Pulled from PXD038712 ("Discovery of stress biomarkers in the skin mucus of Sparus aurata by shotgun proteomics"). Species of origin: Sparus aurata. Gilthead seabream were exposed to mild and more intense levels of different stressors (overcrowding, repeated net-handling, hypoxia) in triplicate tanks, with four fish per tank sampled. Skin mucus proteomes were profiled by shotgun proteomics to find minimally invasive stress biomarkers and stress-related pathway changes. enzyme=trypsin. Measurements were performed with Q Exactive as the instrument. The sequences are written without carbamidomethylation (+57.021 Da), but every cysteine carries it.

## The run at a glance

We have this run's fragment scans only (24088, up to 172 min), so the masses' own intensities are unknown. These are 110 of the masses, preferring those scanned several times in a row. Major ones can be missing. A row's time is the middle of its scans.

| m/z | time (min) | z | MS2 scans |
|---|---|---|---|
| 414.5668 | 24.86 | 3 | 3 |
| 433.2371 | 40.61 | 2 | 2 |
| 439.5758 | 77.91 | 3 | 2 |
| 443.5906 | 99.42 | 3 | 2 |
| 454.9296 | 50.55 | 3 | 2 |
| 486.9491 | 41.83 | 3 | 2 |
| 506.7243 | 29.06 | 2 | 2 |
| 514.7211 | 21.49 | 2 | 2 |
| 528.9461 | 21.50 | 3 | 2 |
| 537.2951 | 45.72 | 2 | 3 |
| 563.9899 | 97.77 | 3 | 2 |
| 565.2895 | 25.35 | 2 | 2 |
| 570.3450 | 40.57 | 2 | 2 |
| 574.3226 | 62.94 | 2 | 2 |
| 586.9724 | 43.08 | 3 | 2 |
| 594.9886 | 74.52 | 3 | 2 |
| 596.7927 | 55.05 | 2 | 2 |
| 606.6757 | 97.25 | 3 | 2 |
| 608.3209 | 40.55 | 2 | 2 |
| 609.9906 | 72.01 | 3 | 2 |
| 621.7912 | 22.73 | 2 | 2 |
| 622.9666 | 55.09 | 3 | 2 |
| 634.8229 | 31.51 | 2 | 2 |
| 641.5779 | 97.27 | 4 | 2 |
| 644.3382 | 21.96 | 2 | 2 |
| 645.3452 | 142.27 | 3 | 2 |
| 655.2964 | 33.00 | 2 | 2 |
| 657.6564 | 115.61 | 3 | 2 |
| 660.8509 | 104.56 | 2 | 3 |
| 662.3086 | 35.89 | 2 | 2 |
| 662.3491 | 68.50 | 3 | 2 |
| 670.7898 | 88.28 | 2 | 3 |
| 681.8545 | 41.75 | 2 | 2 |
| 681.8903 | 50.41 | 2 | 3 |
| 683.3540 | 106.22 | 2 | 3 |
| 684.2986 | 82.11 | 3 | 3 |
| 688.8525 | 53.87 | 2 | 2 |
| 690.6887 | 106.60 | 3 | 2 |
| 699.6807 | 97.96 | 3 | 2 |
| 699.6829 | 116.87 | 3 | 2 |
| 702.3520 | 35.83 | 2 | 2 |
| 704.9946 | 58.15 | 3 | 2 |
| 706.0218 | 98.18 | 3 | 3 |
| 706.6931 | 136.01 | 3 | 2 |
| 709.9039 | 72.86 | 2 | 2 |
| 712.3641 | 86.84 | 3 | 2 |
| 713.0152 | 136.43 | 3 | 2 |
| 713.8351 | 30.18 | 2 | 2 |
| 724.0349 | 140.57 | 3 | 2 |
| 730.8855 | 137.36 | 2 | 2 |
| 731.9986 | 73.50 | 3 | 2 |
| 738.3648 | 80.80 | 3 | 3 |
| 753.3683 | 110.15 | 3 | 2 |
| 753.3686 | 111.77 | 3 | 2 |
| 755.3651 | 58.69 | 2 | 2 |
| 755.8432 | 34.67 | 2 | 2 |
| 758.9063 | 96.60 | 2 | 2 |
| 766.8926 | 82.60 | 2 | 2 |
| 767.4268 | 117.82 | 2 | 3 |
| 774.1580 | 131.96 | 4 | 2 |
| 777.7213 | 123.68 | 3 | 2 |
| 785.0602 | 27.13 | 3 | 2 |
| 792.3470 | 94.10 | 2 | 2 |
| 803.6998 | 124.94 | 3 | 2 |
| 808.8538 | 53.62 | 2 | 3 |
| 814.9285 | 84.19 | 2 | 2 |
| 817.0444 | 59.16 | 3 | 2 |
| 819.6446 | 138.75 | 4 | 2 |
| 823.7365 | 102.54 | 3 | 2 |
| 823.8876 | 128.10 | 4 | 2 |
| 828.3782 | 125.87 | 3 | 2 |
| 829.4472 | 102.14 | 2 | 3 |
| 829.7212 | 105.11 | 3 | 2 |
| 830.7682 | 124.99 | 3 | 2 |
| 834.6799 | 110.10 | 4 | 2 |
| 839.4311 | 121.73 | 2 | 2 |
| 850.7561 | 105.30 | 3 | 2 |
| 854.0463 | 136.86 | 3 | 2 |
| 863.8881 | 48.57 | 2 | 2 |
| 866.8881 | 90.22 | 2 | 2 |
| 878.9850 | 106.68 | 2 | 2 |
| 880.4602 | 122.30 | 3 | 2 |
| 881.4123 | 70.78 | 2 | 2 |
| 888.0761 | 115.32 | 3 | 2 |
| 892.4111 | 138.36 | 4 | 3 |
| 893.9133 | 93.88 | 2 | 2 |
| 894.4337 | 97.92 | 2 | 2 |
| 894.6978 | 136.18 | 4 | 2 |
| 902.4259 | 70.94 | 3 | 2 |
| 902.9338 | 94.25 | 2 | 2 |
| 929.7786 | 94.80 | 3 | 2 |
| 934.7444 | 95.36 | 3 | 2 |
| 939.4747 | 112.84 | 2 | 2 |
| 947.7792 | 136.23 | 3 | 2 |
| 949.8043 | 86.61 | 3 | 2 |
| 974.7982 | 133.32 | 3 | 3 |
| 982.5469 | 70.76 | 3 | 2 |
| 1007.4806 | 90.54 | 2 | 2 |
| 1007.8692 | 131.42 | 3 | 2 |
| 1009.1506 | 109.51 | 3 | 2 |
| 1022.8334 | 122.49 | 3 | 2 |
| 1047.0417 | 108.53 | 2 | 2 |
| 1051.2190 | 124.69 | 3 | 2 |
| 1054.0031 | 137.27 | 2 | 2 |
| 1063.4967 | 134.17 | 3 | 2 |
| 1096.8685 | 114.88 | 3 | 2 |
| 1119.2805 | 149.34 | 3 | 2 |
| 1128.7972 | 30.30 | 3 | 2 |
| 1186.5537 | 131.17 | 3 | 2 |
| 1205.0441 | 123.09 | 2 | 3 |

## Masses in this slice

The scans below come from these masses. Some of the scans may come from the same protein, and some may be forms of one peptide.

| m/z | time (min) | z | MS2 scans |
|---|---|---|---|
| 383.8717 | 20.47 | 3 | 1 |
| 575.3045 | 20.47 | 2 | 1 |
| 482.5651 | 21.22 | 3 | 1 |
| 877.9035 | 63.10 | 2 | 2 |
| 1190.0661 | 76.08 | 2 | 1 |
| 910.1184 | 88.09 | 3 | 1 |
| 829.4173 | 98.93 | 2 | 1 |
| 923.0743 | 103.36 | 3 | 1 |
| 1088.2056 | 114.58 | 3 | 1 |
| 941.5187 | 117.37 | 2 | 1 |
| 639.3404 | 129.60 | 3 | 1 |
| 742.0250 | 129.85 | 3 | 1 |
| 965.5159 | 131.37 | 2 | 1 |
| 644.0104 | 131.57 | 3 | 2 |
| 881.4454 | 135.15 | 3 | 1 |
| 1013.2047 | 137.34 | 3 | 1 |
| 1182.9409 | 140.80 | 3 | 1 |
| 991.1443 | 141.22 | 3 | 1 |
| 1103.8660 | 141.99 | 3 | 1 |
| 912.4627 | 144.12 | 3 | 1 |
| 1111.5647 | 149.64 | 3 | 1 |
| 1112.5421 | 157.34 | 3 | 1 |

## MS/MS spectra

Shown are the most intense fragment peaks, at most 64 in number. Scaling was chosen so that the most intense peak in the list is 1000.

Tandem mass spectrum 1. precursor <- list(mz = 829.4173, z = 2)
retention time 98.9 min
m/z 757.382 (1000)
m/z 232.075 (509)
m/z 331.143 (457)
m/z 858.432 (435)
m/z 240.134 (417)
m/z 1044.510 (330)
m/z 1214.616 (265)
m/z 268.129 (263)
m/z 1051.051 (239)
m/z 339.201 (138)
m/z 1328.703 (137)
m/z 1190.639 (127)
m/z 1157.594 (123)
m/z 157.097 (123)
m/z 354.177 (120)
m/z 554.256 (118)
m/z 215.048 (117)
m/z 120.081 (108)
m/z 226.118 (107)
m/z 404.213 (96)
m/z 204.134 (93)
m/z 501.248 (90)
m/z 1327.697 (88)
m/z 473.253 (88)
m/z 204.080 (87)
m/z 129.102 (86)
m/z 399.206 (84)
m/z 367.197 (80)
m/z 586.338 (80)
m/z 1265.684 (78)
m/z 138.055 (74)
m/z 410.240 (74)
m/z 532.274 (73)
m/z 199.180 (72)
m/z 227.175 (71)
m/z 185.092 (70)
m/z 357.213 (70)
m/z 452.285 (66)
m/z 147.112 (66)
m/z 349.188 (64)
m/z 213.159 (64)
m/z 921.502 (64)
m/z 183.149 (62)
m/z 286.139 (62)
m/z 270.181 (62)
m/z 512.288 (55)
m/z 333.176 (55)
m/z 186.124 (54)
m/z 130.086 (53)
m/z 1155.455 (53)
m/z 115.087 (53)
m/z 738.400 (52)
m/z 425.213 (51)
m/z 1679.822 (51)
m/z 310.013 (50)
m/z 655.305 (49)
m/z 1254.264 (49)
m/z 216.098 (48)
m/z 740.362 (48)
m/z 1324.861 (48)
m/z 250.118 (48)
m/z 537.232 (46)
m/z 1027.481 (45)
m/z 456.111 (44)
Proposed sequence: ACVLGLWTPQQAEGK
How sure: 90%
Source protein: Zgc:152830 (zgc:152830, A0A671U9K6)
Fragment assignments: 757.38 y7+, 232.08 b2+, 331.14 b3+, 858.43 y8+, 1044.51 y9+, 1214.62 y11+, 1328.70 y12+ iso1, 1157.59 y10+, 354.18 PQQ internal, 554.26 PQQAE internal, 226.12 PQ internal, 404.21 y4+, 204.13 y2+, 501.25 b5+, 1327.70 y12+, 473.25 a5+, 204.08 a2+, 129.10 y1-H2O+, 532.27 y5+, 147.11 y1+, 213.16 VL internal, 270.18 VLG internal, 333.18 y3+, 186.12 y2-H2O+, 130.09 y1-NH3+, 425.21 PQQA internal, 740.36 y7-NH3+, 1027.48 y9-NH3+

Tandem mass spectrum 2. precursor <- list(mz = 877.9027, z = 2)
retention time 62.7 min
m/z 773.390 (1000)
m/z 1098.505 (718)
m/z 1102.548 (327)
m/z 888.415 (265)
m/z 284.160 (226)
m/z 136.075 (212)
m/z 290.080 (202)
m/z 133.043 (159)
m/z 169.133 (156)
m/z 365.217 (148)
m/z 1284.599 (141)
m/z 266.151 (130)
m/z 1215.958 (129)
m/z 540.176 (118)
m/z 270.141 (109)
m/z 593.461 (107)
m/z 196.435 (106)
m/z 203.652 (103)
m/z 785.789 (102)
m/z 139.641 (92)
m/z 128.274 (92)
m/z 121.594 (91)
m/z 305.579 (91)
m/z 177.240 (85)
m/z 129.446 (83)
Proposed sequence: YSCEITLDPNTANTR
How sure: 90%
Source protein: a variant or close relative of Tripartite motif-containing protein 16-like (A0A671WRW1)
Fragment assignments: 773.39 y7+, 1102.55 y10+, 888.42 y8+, 136.08 imm Y, 133.04 imm C(cam), 540.18 b4+

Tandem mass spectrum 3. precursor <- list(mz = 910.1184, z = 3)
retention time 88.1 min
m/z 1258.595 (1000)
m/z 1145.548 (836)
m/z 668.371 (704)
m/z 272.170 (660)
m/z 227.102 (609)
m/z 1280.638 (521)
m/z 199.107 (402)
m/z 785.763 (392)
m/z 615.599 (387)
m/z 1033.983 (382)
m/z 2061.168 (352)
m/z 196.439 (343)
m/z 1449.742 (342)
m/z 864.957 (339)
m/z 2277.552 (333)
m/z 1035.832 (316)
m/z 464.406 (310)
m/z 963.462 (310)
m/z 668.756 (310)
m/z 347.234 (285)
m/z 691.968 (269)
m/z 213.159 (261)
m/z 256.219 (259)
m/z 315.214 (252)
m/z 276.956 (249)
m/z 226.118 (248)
Proposed sequence: IVPEPQAAPEPEPAPESDALPVAEPR plus a sodium ion in place of a proton (+21.982 Da), site not determined
How sure: 40%
Source protein: Reticulon (rtn4a, A0A671YGD4), if the peptide is right
Fragment assignments: 1258.60 y24++, 1145.55 y22++, 668.37 y6+, 272.17 y2+, 213.16 b2+

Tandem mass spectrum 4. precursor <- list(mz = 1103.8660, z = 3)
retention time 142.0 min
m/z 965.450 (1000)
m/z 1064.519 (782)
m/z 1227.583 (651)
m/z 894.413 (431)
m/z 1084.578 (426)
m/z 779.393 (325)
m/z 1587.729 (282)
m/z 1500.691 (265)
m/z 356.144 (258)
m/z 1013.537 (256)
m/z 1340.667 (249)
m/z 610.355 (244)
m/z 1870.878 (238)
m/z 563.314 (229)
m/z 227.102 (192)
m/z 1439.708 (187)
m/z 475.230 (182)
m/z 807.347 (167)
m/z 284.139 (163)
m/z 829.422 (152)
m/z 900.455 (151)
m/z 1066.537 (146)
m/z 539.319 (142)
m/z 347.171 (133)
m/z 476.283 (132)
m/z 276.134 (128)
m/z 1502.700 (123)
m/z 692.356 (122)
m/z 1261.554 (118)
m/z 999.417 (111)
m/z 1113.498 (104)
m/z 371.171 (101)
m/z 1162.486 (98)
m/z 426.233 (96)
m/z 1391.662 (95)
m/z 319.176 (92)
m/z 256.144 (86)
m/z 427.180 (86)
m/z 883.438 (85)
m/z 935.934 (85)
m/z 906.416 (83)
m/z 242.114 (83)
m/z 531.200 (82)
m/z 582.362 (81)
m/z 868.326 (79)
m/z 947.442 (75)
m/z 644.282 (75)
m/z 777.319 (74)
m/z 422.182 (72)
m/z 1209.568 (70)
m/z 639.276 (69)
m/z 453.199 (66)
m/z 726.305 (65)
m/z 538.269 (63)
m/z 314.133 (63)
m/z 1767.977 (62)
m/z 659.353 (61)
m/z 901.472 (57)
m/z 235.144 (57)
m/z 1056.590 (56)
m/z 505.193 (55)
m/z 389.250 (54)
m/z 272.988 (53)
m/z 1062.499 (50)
Proposed sequence: AGFAQPSGLALAPEEPWSCLYVADSESSTIR
How sure: 99%
Source protein: NHL repeat-containing protein 2 (NHLRC2, A0A671X1Z6)
Fragment assignments: 965.45 y9+, 1064.52 y10+, 1227.58 y11+, 894.41 y8+, 1084.58 b12+, 779.39 y7+, 1587.73 y14+, 1500.69 y13+, 356.14 PEE internal, 1013.54 b11+, 1340.67 y12+, 1870.88 y16+, 563.31 y5+, 227.10 PE internal, 1439.71 b15+, 475.23 b5+, 807.35 PWSCLY internal, 284.14 PW internal, 829.42 b9+, 900.46 b10+, 539.32 PSGLAL internal, 347.17 b4+, 476.28 y4+, 276.13 b3+, 692.36 y6+, 1113.50 y19++, 371.17 PWS internal, 426.23 PSGLA internal, 319.18 a4+, 256.14 PW-CO internal, 427.18 APEE internal, 883.44 b10-NH3+, 935.93 y16++, 242.11 PSG internal, 531.20 PWSC internal, 947.44 y9-H2O+, 644.28 PWSCL internal, 1209.57 y11-H2O+, 639.28 PEEPW internal, 453.20 PEEP internal, 726.31 PEEPWS internal, 389.25 y3+

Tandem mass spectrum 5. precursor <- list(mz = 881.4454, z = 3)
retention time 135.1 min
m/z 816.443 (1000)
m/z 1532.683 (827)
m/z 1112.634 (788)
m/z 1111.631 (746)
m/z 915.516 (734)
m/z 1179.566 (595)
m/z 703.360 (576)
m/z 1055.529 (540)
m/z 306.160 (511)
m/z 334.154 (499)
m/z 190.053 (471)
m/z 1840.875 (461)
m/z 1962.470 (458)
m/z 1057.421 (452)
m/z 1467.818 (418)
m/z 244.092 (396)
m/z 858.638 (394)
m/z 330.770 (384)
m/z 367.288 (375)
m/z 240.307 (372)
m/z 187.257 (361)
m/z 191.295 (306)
Proposed sequence: ARIPFYGSYTEMDPVVIAAEGVEK
How sure: 60%
Source protein: Signal recognition particle 54 kDa protein (SRP54, A0A671YK47), if the peptide is right
Fragment assignments: 816.44 y8+, 1112.63 y11+ iso1, 1111.63 y11+, 915.52 y9+, 703.36 y7+, 1055.53 b9+

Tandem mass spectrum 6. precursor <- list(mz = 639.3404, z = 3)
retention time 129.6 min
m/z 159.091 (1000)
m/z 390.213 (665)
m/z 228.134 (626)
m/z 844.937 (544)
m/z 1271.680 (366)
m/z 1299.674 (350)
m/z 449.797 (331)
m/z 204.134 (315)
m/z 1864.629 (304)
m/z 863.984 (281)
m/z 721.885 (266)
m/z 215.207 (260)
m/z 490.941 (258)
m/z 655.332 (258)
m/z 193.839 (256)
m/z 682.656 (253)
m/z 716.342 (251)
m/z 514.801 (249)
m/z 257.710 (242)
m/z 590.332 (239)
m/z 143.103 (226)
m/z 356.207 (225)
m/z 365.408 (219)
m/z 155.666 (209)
Proposed sequence: VQWSDAERAAIVSLWGK
How sure: 90%
Source protein: a variant or close relative of Ba1 globin, like (HBE1, A0A671UM87)
Fragment assignments: 159.09 imm W, 390.21 y3+, 228.13 b2+, 844.94 y15++, 204.13 y2+, 655.33 b12-NH3++, 590.33 y5+

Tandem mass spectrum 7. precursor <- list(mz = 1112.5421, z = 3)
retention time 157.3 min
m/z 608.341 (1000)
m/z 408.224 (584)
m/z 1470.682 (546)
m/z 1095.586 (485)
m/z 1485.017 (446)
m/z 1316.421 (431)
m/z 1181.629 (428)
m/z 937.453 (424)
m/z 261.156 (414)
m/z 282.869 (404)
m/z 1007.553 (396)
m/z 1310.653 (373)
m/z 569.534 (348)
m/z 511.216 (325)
Proposed sequence: NAVEDVANEAVNLLWNLCESSSQALSLFNK
How sure: 60%
Source protein: HEAT repeat containing 3 (HEATR3, A0A671X797), if the peptide is right
Fragment assignments: 608.34 y5+, 408.22 y3+, 1470.68 y13+, 261.16 y2+, 1007.55 y9+, 1310.65 y12+, 511.22 b5-H2O+

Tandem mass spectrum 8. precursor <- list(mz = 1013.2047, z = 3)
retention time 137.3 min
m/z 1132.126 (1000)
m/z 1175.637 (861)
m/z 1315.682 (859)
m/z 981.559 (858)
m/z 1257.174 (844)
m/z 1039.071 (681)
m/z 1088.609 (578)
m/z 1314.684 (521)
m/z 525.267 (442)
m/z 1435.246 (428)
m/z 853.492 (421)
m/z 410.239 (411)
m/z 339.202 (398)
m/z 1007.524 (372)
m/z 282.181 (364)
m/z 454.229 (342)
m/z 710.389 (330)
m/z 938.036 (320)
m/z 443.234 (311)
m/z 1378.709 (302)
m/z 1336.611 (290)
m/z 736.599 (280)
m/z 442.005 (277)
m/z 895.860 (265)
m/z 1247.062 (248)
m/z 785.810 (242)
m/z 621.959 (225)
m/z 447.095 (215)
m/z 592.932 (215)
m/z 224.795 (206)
Proposed sequence: APLQDYSSVDSGLGEEVVILRVPGLPGNR
How sure: 90%
Source protein: Zgc:152830 (zgc:152830, A0A671U9K6)
Fragment assignments: 1132.13 y22++, 1175.64 y23++, 981.56 y19++, 1257.17 y24++, 1039.07 y20++, 1088.61 y21++, 1314.68 y25++, 525.27 b5+, 1435.25 y27++, 410.24 b4+, 339.20 PLQ internal, 1007.52 p-NH3+++, 282.18 b3+, 454.23 PLQD internal, 710.39 y7+, 938.04 y18++, 443.23 y4+, 1378.71 y26++

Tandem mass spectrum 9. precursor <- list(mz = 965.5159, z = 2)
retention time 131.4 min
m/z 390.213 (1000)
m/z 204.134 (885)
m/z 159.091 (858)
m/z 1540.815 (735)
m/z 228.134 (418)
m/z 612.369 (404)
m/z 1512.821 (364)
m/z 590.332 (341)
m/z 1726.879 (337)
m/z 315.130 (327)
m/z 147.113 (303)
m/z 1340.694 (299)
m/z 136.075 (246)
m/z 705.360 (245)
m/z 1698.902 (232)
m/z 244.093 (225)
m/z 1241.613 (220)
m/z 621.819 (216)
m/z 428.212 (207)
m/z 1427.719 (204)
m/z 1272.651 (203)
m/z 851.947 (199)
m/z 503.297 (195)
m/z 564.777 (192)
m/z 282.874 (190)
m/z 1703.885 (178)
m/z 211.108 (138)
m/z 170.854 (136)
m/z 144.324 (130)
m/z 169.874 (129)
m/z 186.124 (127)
Proposed sequence: VQWTDAERAAIVSLWGK
How sure: 99%
Source protein: Ba1 globin, like (HBE1, A0A671UM87)
Fragment assignments: 390.21 y3+, 204.13 y2+, 159.09 imm W, 1540.82 b14+, 228.13 b2+, 1512.82 a14+, 590.33 y5+, 1726.88 b15+, 147.11 y1+, 1340.69 b12+, 705.36 b13-H2O++, 1698.90 a15+, 1427.72 b13+, 851.95 y15++, 503.30 y4+, 564.78 b10++, 211.11 b2-NH3+, 186.12 y2-H2O+

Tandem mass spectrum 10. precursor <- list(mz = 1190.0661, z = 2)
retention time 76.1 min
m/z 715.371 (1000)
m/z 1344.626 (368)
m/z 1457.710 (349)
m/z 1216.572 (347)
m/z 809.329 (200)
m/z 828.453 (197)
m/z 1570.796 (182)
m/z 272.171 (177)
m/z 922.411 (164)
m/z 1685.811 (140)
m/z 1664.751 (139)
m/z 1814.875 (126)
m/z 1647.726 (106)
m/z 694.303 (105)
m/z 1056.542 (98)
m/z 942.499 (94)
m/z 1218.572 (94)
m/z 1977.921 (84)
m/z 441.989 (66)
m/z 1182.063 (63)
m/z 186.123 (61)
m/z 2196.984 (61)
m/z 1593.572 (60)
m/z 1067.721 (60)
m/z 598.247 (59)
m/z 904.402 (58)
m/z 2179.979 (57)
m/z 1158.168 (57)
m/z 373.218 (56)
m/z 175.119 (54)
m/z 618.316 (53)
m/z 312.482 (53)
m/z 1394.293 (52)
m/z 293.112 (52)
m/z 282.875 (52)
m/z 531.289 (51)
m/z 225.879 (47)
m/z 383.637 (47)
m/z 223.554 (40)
Proposed sequence: GKSEYEDILQCNNLPSSATPR
How sure: 99%
Source protein: Zgc:152830 (zgc:152830, A0A671U9K6)
Fragment assignments: 715.37 y7+, 1344.63 y12+, 1457.71 y13+, 1216.57 y11+, 809.33 b7+, 828.45 y8+, 1570.80 y14+, 272.17 y2+, 922.41 b8+, 1685.81 y15+, 1664.75 b14+, 1814.88 y16+, 1647.73 b14-NH3+, 694.30 b6+, 1056.54 y10+, 942.50 y9+, 1977.92 y17+, 186.12 b2+, 904.40 b8-H2O+, 373.22 y3+, 175.12 y1+, 618.32 y6+, 293.11 EY internal, 531.29 y5+

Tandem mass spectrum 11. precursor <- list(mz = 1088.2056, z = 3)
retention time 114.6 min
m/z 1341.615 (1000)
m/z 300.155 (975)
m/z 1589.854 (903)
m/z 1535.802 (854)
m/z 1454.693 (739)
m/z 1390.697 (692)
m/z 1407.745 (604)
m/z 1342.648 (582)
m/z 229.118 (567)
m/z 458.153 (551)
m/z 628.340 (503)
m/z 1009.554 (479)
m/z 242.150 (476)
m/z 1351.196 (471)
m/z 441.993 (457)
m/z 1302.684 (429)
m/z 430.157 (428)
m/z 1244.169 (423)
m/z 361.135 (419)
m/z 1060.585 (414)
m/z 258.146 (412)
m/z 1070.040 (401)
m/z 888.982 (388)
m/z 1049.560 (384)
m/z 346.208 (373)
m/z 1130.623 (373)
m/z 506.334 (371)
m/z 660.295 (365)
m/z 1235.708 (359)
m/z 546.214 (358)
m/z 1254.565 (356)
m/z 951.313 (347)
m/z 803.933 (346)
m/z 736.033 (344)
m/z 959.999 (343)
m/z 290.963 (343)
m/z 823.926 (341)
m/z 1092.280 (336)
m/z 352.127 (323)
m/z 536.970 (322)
Proposed sequence: TGSDNADNGGNAAVLQLQQGDQVYVRMLAQK at M+1
How sure: 80%
Runners-up: TGSDNADN(deam)GGNAAVLQLQQGDQVYVRMLAQK (prob. 5%)
Deamidation and a 13C precursor both add about 1 Da.
Source protein: Complement C1q-like protein 4 (LOC115589661, A0A671VX03)
Fragment assignments (best match): 1535.80 y13+, 1390.70 y12-NH3+, 1407.75 y12+, 458.15 b5-NH3+, 1009.55 y17++, 242.15 AAV internal, 1244.17 y23++, 361.14 b4+, 258.15 y2-NH3+, 888.98 y15++, 346.21 y3+, 1235.71 y10+, 546.21 b6+, 823.93 y14-NH3++

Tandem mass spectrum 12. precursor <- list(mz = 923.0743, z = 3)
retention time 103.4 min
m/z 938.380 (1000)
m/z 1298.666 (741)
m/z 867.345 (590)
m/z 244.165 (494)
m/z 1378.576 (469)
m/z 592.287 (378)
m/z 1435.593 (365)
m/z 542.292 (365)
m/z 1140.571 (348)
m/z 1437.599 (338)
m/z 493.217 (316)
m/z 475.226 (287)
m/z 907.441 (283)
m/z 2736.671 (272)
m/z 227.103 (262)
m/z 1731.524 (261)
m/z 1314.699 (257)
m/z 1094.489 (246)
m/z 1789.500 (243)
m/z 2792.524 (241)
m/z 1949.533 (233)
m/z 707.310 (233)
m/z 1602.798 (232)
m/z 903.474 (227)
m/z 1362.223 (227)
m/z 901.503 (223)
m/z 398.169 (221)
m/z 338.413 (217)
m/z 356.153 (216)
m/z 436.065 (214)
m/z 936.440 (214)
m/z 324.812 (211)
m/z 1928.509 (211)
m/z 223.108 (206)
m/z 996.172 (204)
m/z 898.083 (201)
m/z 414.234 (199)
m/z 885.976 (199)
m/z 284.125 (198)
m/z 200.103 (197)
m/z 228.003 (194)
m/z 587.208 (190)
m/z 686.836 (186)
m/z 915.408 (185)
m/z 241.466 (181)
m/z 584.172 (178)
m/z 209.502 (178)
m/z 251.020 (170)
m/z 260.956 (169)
Proposed sequence: TGLQAAPADLCYAGPEDVACDVCTGR
How sure: 90%
Source protein: Tripartite motif-containing protein 16-like (A0A671WRW1)
Fragment assignments: 938.38 y8+, 867.35 y7+, 244.17 a3+, 1378.58 y12+, 592.29 y5+, 1435.59 y13+, 542.29 b6+, 493.22 y4+, 707.31 y6+, 284.13 PAD internal

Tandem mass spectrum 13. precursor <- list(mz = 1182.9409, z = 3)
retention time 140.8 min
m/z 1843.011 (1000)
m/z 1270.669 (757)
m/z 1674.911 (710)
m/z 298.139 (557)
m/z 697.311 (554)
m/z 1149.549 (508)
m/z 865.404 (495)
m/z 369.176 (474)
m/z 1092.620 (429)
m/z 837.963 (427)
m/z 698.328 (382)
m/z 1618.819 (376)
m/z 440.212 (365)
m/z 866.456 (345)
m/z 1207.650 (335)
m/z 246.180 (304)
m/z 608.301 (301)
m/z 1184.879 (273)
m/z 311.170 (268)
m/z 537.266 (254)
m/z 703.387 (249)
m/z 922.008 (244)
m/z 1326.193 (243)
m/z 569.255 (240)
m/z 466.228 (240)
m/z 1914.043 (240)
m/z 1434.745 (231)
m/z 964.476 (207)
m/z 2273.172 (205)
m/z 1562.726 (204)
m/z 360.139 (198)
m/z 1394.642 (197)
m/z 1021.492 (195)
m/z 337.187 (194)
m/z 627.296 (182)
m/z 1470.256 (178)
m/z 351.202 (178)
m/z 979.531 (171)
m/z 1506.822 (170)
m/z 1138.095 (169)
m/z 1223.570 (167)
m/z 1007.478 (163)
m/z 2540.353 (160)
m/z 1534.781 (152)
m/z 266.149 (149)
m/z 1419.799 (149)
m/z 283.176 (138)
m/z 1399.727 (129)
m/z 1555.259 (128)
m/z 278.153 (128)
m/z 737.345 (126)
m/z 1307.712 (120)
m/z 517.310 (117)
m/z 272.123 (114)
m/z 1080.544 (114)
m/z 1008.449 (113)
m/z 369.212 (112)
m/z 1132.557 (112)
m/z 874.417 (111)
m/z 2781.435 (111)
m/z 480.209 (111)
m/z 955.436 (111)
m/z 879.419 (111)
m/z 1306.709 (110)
Proposed sequence: AAPAPAEAAEQPAVTEEAPAPASLVDLLYWRDVK
How sure: 99%
Source protein: a variant or close relative of Reticulon (rtn4a, A0A671YGD4)
Fragment assignments: 1843.01 y16+, 1270.67 y23++, 1674.91 y14+, 298.14 PAE internal, 369.18 APAE internal, 1092.62 y8+, 837.96 y14++, 1618.82 y30++, 440.21 PAEAA internal, 866.46 y6+, 1207.65 y9+, 246.18 y2+, 608.30 b7+, 311.17 b4+, 537.27 PAPAEA internal, 703.39 y5+, 922.01 y16++, 1326.19 y24-NH3++, 569.26 PAEAAE internal, 466.23 PAPAE internal, 1914.04 y17+, 1434.75 y26++, 2273.17 y20+, 360.14 TEE internal, 337.19 APAP internal, 627.30 PAVTEE internal, 1470.26 y27++, 979.53 y7+, 1506.82 y12+, 1007.48 b11+, 2540.35 y23+, 1534.78 y28++, 266.15 PAP internal, 1419.80 y11+, 283.18 a4+, 1307.71 y10+ iso1, 517.31 y4+, 272.12 AEA internal, 369.21 PAVT internal, 879.42 b10+, 1306.71 y10+

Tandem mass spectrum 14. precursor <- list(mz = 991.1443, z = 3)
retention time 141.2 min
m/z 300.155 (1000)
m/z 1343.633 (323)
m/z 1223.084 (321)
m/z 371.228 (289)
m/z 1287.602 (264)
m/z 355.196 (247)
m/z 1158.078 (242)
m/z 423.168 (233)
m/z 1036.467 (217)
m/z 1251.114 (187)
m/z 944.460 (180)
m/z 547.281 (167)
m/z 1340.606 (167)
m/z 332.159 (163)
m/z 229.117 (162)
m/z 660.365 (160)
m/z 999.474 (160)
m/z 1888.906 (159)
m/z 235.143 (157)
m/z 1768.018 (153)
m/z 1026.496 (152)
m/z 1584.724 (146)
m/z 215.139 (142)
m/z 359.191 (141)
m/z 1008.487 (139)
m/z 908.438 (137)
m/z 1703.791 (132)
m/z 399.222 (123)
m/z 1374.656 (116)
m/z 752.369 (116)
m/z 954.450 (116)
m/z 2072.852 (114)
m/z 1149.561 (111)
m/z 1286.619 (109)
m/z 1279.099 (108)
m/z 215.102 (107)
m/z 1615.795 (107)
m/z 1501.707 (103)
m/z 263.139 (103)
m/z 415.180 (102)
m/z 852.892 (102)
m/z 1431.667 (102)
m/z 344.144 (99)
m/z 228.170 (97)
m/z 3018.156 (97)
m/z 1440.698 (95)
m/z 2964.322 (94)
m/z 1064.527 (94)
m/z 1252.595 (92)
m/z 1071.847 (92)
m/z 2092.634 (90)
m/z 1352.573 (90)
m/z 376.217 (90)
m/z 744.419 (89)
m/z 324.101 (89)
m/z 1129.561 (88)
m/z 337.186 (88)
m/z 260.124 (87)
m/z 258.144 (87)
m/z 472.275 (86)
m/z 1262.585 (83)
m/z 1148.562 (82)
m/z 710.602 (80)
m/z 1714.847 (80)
Proposed sequence: ALDVESDNLQALDMLGHICSELGNTQK
How sure: 90%
Source protein: Si:dkey-12j5.1 (si:dkey-12j5.1, A0A671TP69)
Fragment assignments: 300.16 b3+, 1343.63 y12+, 371.23 a4+, 1036.47 y9+, 547.28 y5+, 1340.61 b25-NH3++, 660.37 y6+, 999.47 y18-NH3++, 359.19 y3-NH3+, 908.44 y16++, 399.22 b4+, 1149.56 y10+, 1286.62 y11+, 344.14 DVE internal, 1064.53 y19++, 1252.60 b12-NH3+, 376.22 y3+, 258.14 y2-NH3+

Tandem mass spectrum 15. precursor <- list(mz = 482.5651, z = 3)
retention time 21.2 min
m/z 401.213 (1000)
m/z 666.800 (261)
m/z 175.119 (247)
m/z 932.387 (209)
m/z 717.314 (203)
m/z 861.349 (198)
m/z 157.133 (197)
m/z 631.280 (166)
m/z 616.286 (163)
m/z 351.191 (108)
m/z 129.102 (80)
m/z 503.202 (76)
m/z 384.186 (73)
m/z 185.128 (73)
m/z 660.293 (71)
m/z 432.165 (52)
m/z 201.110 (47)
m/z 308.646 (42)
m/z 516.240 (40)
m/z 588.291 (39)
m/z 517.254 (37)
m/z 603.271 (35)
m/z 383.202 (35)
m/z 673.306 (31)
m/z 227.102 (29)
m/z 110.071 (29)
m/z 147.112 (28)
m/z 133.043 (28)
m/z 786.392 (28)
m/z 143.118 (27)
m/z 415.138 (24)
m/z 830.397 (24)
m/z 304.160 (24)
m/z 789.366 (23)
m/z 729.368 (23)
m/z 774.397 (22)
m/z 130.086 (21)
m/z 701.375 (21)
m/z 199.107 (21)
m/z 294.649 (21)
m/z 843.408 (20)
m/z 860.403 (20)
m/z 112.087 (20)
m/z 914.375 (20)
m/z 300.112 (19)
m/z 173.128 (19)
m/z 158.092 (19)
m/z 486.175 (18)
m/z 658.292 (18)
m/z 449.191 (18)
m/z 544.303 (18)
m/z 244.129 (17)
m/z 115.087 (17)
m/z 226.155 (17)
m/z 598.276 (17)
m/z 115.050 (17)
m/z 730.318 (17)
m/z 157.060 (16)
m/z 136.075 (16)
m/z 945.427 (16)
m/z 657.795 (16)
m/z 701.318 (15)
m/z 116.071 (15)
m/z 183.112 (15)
Proposed sequence: LACRDIGGSDPER
How sure: 99%
Source protein: Zgc:152830 (zgc:152830, A0A671U9K6)
Fragment assignments: 401.21 y3+, 666.80 y12++, 175.12 y1+, 717.31 y7+, 157.13 a2+, 631.28 y11++, 616.29 b5+, 503.20 ACRD internal, 384.19 y3-NH3+, 185.13 b2+, 660.29 y6+, 432.17 CRD internal, 201.11 y3++, 308.65 b5++, 516.24 y4+, 588.29 a5+, 603.27 y5+, 383.20 y3-H2O+, 227.10 PE internal, 133.04 imm C(cam), 786.39 b7+, 830.40 y8+, 304.16 y2+, 729.37 b6+, 701.38 a6+, 199.11 PE-CO internal, 843.41 b8+, 112.09 imm R-NH3, 158.09 y1-NH3+, 658.29 y12-NH3++, 598.28 b5-H2O+, 115.05 GG internal, 945.43 y9+, 657.80 y12-H2O++

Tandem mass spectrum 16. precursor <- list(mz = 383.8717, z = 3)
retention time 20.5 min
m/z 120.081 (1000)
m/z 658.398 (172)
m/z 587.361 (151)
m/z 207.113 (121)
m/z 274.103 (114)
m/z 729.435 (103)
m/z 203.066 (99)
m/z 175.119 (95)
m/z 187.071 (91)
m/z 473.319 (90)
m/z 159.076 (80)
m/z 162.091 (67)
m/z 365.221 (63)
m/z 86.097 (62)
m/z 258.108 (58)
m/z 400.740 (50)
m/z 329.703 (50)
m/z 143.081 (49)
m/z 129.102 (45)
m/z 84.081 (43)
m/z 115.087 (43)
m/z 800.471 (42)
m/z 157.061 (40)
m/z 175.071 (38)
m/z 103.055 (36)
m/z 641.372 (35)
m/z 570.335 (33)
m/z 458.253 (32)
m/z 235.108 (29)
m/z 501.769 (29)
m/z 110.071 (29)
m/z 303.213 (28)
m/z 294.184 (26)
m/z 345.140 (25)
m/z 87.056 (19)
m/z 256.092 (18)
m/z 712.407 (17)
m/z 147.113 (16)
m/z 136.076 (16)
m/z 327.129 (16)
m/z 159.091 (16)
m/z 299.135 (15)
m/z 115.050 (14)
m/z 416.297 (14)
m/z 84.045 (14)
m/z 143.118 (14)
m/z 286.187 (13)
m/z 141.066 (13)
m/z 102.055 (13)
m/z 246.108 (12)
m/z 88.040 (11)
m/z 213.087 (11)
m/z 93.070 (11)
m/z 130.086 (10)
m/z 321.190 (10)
Proposed sequence: FSDAAANGIKR
How sure: 99%
Source protein: Zgc:152830 (zgc:152830, A0A671U9K6)
Fragment assignments: 120.08 imm F, 658.40 y6+, 587.36 y5+, 207.11 a2+, 274.10 SDA internal, 729.44 y7+, 203.07 SD internal, 175.12 y1+, 187.07 DA internal, 473.32 y4+, 159.08 DA-CO internal, 365.22 y7++, 86.10 imm L/I, 258.11 DAA internal, 400.74 y8++, 329.70 y6++, 143.08 AA internal, 84.08 imm K-NH3, 115.09 AA-CO internal, 800.47 y8+, 175.07 SD-CO internal, 641.37 y6-NH3+, 570.34 y5-NH3+, 458.25 y9++, 235.11 b2+, 501.77 y10++, 303.21 y2+, 294.18 y5++, 345.14 SDAA internal, 87.06 imm N, 256.09 SDA-H2O internal, 712.41 y7-NH3+, 416.30 y3+, 286.19 y2-NH3+, 88.04 imm D, 321.19 y6-NH3++

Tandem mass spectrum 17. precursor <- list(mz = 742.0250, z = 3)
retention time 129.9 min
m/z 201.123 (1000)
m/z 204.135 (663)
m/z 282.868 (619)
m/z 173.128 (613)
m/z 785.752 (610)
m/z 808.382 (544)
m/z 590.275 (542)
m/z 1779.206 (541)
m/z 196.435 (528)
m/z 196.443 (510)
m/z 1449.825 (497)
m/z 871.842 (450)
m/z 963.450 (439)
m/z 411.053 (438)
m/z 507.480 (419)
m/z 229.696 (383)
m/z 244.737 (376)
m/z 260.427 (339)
Proposed sequence: SLVGGERDPMNLFAFGDVDGK
How sure: 60%
Source protein: NHL repeat-containing protein 2 (NHLRC2, A0A671X1Z6), if the peptide is right
Fragment assignments: 201.12 b2+, 204.14 y2+, 173.13 a2+, 808.38 y8+, 590.28 y6+

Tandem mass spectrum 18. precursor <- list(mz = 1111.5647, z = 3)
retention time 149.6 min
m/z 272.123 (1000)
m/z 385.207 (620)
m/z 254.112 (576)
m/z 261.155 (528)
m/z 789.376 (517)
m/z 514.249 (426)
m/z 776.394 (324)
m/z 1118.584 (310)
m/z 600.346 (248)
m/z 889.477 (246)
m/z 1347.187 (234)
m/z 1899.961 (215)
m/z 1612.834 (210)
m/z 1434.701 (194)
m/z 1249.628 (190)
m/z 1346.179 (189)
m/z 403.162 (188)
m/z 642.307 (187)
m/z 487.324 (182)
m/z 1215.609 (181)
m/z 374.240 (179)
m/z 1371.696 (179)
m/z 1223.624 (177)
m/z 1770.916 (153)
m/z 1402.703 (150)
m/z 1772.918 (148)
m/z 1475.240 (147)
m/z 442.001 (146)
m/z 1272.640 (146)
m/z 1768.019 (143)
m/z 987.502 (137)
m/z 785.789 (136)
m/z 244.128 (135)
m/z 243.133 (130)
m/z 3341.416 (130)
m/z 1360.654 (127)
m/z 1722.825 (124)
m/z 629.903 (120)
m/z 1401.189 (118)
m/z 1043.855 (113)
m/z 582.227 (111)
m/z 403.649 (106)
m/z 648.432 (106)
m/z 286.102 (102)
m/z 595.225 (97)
Proposed sequence: (ac)-ASALEQFVNNVRQLSAQGQMTQLCELINK
How sure: 99%
Source protein: COP9 signalosome complex subunit 3 (COPS3, A0A671Y8B0)
Fragment assignments: 272.12 b3+, 385.21 b4+, 254.11 b3-H2O+, 261.16 y2+, 789.38 b7+, 514.25 b5+, 776.39 y6+, 1118.58 y9+, 889.48 y7+, 1612.83 b14+, 1434.70 y12+, 1249.63 y10+, 1346.18 y23++, 403.16 LCE internal, 642.31 b6+, 487.32 y4+, 374.24 y3+, 1371.70 b12+, 1770.92 b16+, 1272.64 y22++, 244.13 a3+, 243.13 LE internal, 1360.65 y11-NH3+

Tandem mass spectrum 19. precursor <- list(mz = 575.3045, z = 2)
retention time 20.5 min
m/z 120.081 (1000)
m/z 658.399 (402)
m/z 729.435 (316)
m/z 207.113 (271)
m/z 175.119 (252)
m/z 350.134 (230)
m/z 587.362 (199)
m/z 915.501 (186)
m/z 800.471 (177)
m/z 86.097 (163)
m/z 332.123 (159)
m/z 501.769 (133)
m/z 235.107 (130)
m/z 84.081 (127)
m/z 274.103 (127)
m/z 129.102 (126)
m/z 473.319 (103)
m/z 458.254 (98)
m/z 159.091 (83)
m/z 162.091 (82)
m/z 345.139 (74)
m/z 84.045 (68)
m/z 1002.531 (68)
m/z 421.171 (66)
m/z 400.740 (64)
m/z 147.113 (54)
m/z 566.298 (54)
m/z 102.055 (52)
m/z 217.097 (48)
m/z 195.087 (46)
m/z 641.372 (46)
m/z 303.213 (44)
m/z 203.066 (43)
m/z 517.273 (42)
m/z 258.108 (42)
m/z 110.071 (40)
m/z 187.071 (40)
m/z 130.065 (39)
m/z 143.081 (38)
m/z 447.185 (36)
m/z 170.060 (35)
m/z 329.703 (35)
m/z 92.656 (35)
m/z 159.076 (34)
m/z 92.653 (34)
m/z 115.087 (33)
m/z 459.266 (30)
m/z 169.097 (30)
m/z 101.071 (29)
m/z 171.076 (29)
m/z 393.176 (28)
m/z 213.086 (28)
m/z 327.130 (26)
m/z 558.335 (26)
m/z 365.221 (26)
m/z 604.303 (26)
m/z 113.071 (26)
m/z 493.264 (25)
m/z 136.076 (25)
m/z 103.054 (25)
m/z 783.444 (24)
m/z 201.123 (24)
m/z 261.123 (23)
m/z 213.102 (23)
The same neutral mass as scan 16, at another charge and at about the same time. The peaks in common include that scan's y6+, y6++, y7+, y7++, y8+, y8++, y9++ and y10++.
Proposed sequence: FSDAAANGIKR
How sure: 99%
Source protein: Zgc:152830 (zgc:152830, A0A671U9K6)
Fragment assignments: 120.08 imm F, 658.40 y6+, 729.44 y7+, 207.11 a2+, 175.12 y1+, 350.13 b3+, 587.36 y5+, 915.50 y9+, 800.47 y8+, 86.10 imm L/I, 332.12 b3-H2O+, 501.77 y10++, 235.11 b2+, 84.08 imm K-NH3, 274.10 SDA internal, 473.32 y4+, 458.25 y9++, 345.14 SDAA internal, 1002.53 y10+, 421.17 b4+, 400.74 y8++, 566.30 p-H2O++, 217.10 b2-H2O+, 641.37 y6-NH3+, 303.21 y2+, 203.07 SD internal, 258.11 DAA internal, 187.07 DA internal, 143.08 AA internal, 329.70 y6++, 159.08 DA-CO internal, 115.09 AA-CO internal, 393.18 a4+, 365.22 y7++, 783.44 y8-NH3+

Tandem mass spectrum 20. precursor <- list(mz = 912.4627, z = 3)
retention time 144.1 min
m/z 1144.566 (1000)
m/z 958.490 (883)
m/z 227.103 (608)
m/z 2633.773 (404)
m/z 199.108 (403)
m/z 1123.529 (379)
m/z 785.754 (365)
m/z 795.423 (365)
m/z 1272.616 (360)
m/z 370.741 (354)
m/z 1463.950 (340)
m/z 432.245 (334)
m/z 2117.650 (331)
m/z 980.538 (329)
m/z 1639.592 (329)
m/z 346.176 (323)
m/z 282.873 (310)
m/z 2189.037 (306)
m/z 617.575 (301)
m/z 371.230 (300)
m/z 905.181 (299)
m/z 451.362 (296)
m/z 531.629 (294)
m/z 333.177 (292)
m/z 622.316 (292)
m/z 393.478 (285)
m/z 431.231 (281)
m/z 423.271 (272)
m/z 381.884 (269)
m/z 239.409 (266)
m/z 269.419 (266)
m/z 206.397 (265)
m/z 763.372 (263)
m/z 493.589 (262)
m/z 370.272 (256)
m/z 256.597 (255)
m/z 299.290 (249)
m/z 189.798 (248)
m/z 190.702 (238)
Proposed sequence: VLGTVGEPINPEAWQWYYTVVGEK
How sure: 90%
Source protein: Propionate--CoA ligase (ACSS2, A0A671Z0X7)
Fragment assignments: 1144.57 y9+, 958.49 y8+, 795.42 y7+, 1272.62 y10+, 432.25 y4+, 980.54 b10+, 371.23 b4+, 333.18 y3+, 622.32 PINPEA internal

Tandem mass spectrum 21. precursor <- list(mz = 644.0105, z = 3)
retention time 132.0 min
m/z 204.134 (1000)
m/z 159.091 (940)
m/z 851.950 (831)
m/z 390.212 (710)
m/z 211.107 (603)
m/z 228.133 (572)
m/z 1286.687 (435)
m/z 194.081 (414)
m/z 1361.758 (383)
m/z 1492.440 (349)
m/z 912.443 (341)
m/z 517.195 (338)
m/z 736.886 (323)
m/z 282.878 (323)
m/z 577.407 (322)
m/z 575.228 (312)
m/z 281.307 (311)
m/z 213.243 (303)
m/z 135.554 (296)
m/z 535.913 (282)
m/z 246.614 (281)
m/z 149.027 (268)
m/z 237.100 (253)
Same neutral mass as scan 9, in a different charge state. Recurring here: scan 9's b2+, y2+, y3+ and y15++.
Proposed sequence: VQWTDAERAAIVSLWGK
How sure: 60%
Source protein: Ba1 globin, like (HBE1, A0A671UM87), if the peptide is right
Fragment assignments: 204.13 y2+, 159.09 imm W, 851.95 y15++, 390.21 y3+, 211.11 b2-NH3+, 228.13 b2+

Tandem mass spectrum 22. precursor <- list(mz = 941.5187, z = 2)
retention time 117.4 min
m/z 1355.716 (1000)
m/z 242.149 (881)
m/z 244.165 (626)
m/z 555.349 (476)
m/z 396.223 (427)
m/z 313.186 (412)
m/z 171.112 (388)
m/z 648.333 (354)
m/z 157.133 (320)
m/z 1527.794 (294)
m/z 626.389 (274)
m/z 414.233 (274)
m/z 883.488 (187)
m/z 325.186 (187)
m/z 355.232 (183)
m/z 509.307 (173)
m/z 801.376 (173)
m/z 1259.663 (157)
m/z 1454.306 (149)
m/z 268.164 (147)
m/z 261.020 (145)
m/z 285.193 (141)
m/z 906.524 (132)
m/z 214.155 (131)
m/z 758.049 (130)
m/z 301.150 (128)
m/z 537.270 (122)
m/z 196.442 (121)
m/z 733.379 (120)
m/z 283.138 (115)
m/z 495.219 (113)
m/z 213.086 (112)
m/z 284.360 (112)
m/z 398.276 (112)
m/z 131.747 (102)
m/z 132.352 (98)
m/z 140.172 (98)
Proposed sequence: IGAIATPDFIQEAPTLPK
How sure: 90%
Source protein: Propionate--CoA ligase (ACSS2, A0A671Z0X7)
Fragment assignments: 1355.72 y12+, 242.15 b3+, 244.17 y2+, 555.35 y5+, 313.19 GAIA internal, 171.11 b2+, 1527.79 y14+, 626.39 y6+, 883.49 y8+, 355.23 b4+, 509.31 b6-H2O+, 214.16 a3+, 213.09 PD internal

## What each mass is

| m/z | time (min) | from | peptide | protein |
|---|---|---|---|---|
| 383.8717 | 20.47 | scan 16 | FSDAAANGIKR | Zgc:152830 (A0A671U9K6) |
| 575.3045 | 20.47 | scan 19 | FSDAAANGIKR | Zgc:152830 (A0A671U9K6) |
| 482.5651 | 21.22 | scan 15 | LACRDIGGSDPER | Zgc:152830 (A0A671U9K6) |
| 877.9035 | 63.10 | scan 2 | YSCEITLDPNTANTR | a variant or close relative of Tripartite motif-containing protein 16-like (A0A671WRW1) |
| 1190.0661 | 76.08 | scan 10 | GKSEYEDILQCNNLPSSATPR | Zgc:152830 (A0A671U9K6) |
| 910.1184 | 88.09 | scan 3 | IVPEPQAAPEPEPAPESDALPVAEPR with a sodium ion in place of a proton (+21.982 Da); the site is not settled (only a guess) | rtn4a, if the peptide is right |
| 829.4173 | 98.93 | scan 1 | ACVLGLWTPQQAEGK | Zgc:152830 (A0A671U9K6) |
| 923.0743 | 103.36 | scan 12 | TGLQAAPADLCYAGPEDVACDVCTGR | Tripartite motif-containing protein 16-like (A0A671WRW1) |
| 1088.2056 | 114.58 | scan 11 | TGSDNADNGGNAAVLQLQQGDQVYVRMLAQK at M+1 (uncertain) | Complement C1q-like protein 4 (A0A671VX03) |
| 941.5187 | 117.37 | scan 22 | IGAIATPDFIQEAPTLPK | ACSS2 |
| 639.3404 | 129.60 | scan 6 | VQWSDAERAAIVSLWGK | a variant or close relative of HBE1 |
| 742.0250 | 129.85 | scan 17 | SLVGGERDPMNLFAFGDVDGK (uncertain) | NHLRC2, if the peptide is right |
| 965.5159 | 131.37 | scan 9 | VQWTDAERAAIVSLWGK | HBE1 |
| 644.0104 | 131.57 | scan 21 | VQWTDAERAAIVSLWGK (uncertain) | HBE1, if the peptide is right |
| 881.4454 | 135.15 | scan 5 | ARIPFYGSYTEMDPVVIAAEGVEK (uncertain) | SRP54, if the peptide is right |
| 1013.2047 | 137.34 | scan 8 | APLQDYSSVDSGLGEEVVILRVPGLPGNR | Zgc:152830 (A0A671U9K6) |
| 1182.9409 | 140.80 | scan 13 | AAPAPAEAAEQPAVTEEAPAPASLVDLLYWRDVK | a variant or close relative of rtn4a |
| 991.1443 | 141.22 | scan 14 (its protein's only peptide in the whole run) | ALDVESDNLQALDMLGHICSELGNTQK | si:dkey-12j5.1 (rests on one peptide) |
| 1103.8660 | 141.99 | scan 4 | AGFAQPSGLALAPEEPWSCLYVADSESSTIR | NHLRC2 |
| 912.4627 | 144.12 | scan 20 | VLGTVGEPINPEAWQWYYTVVGEK | ACSS2 |
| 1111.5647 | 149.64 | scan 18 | (ac)-ASALEQFVNNVRQLSAQGQMTQLCELINK | COPS3 |
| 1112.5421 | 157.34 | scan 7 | NAVEDVANEAVNLLWNLCESSSQALSLFNK (uncertain) | HEATR3, if the peptide is right |

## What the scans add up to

- Scans 1, 8, 10, 15, 16 and 19: 5 peptides of Zgc:152830 (zgc:152830, A0A671U9K6). These scans cover residues 41-69, 88-98, 150-164, 178-190 and 435-455 of its 517 residues.
- Scans 2 and 12: 2 peptides of Tripartite motif-containing protein 16-like (A0A671WRW1) or of its close relatives.
- Scans 6 and 9: 2 peptides of Ba1 globin, like (HBE1, A0A671UM87) or of its close relatives. Scan 21 may belong here too.
- Scans 20 and 22: 2 peptides of Propionate--CoA ligase (ACSS2, A0A671Z0X7). These scans cover residues 429-452 and 634-651 of its 696 residues.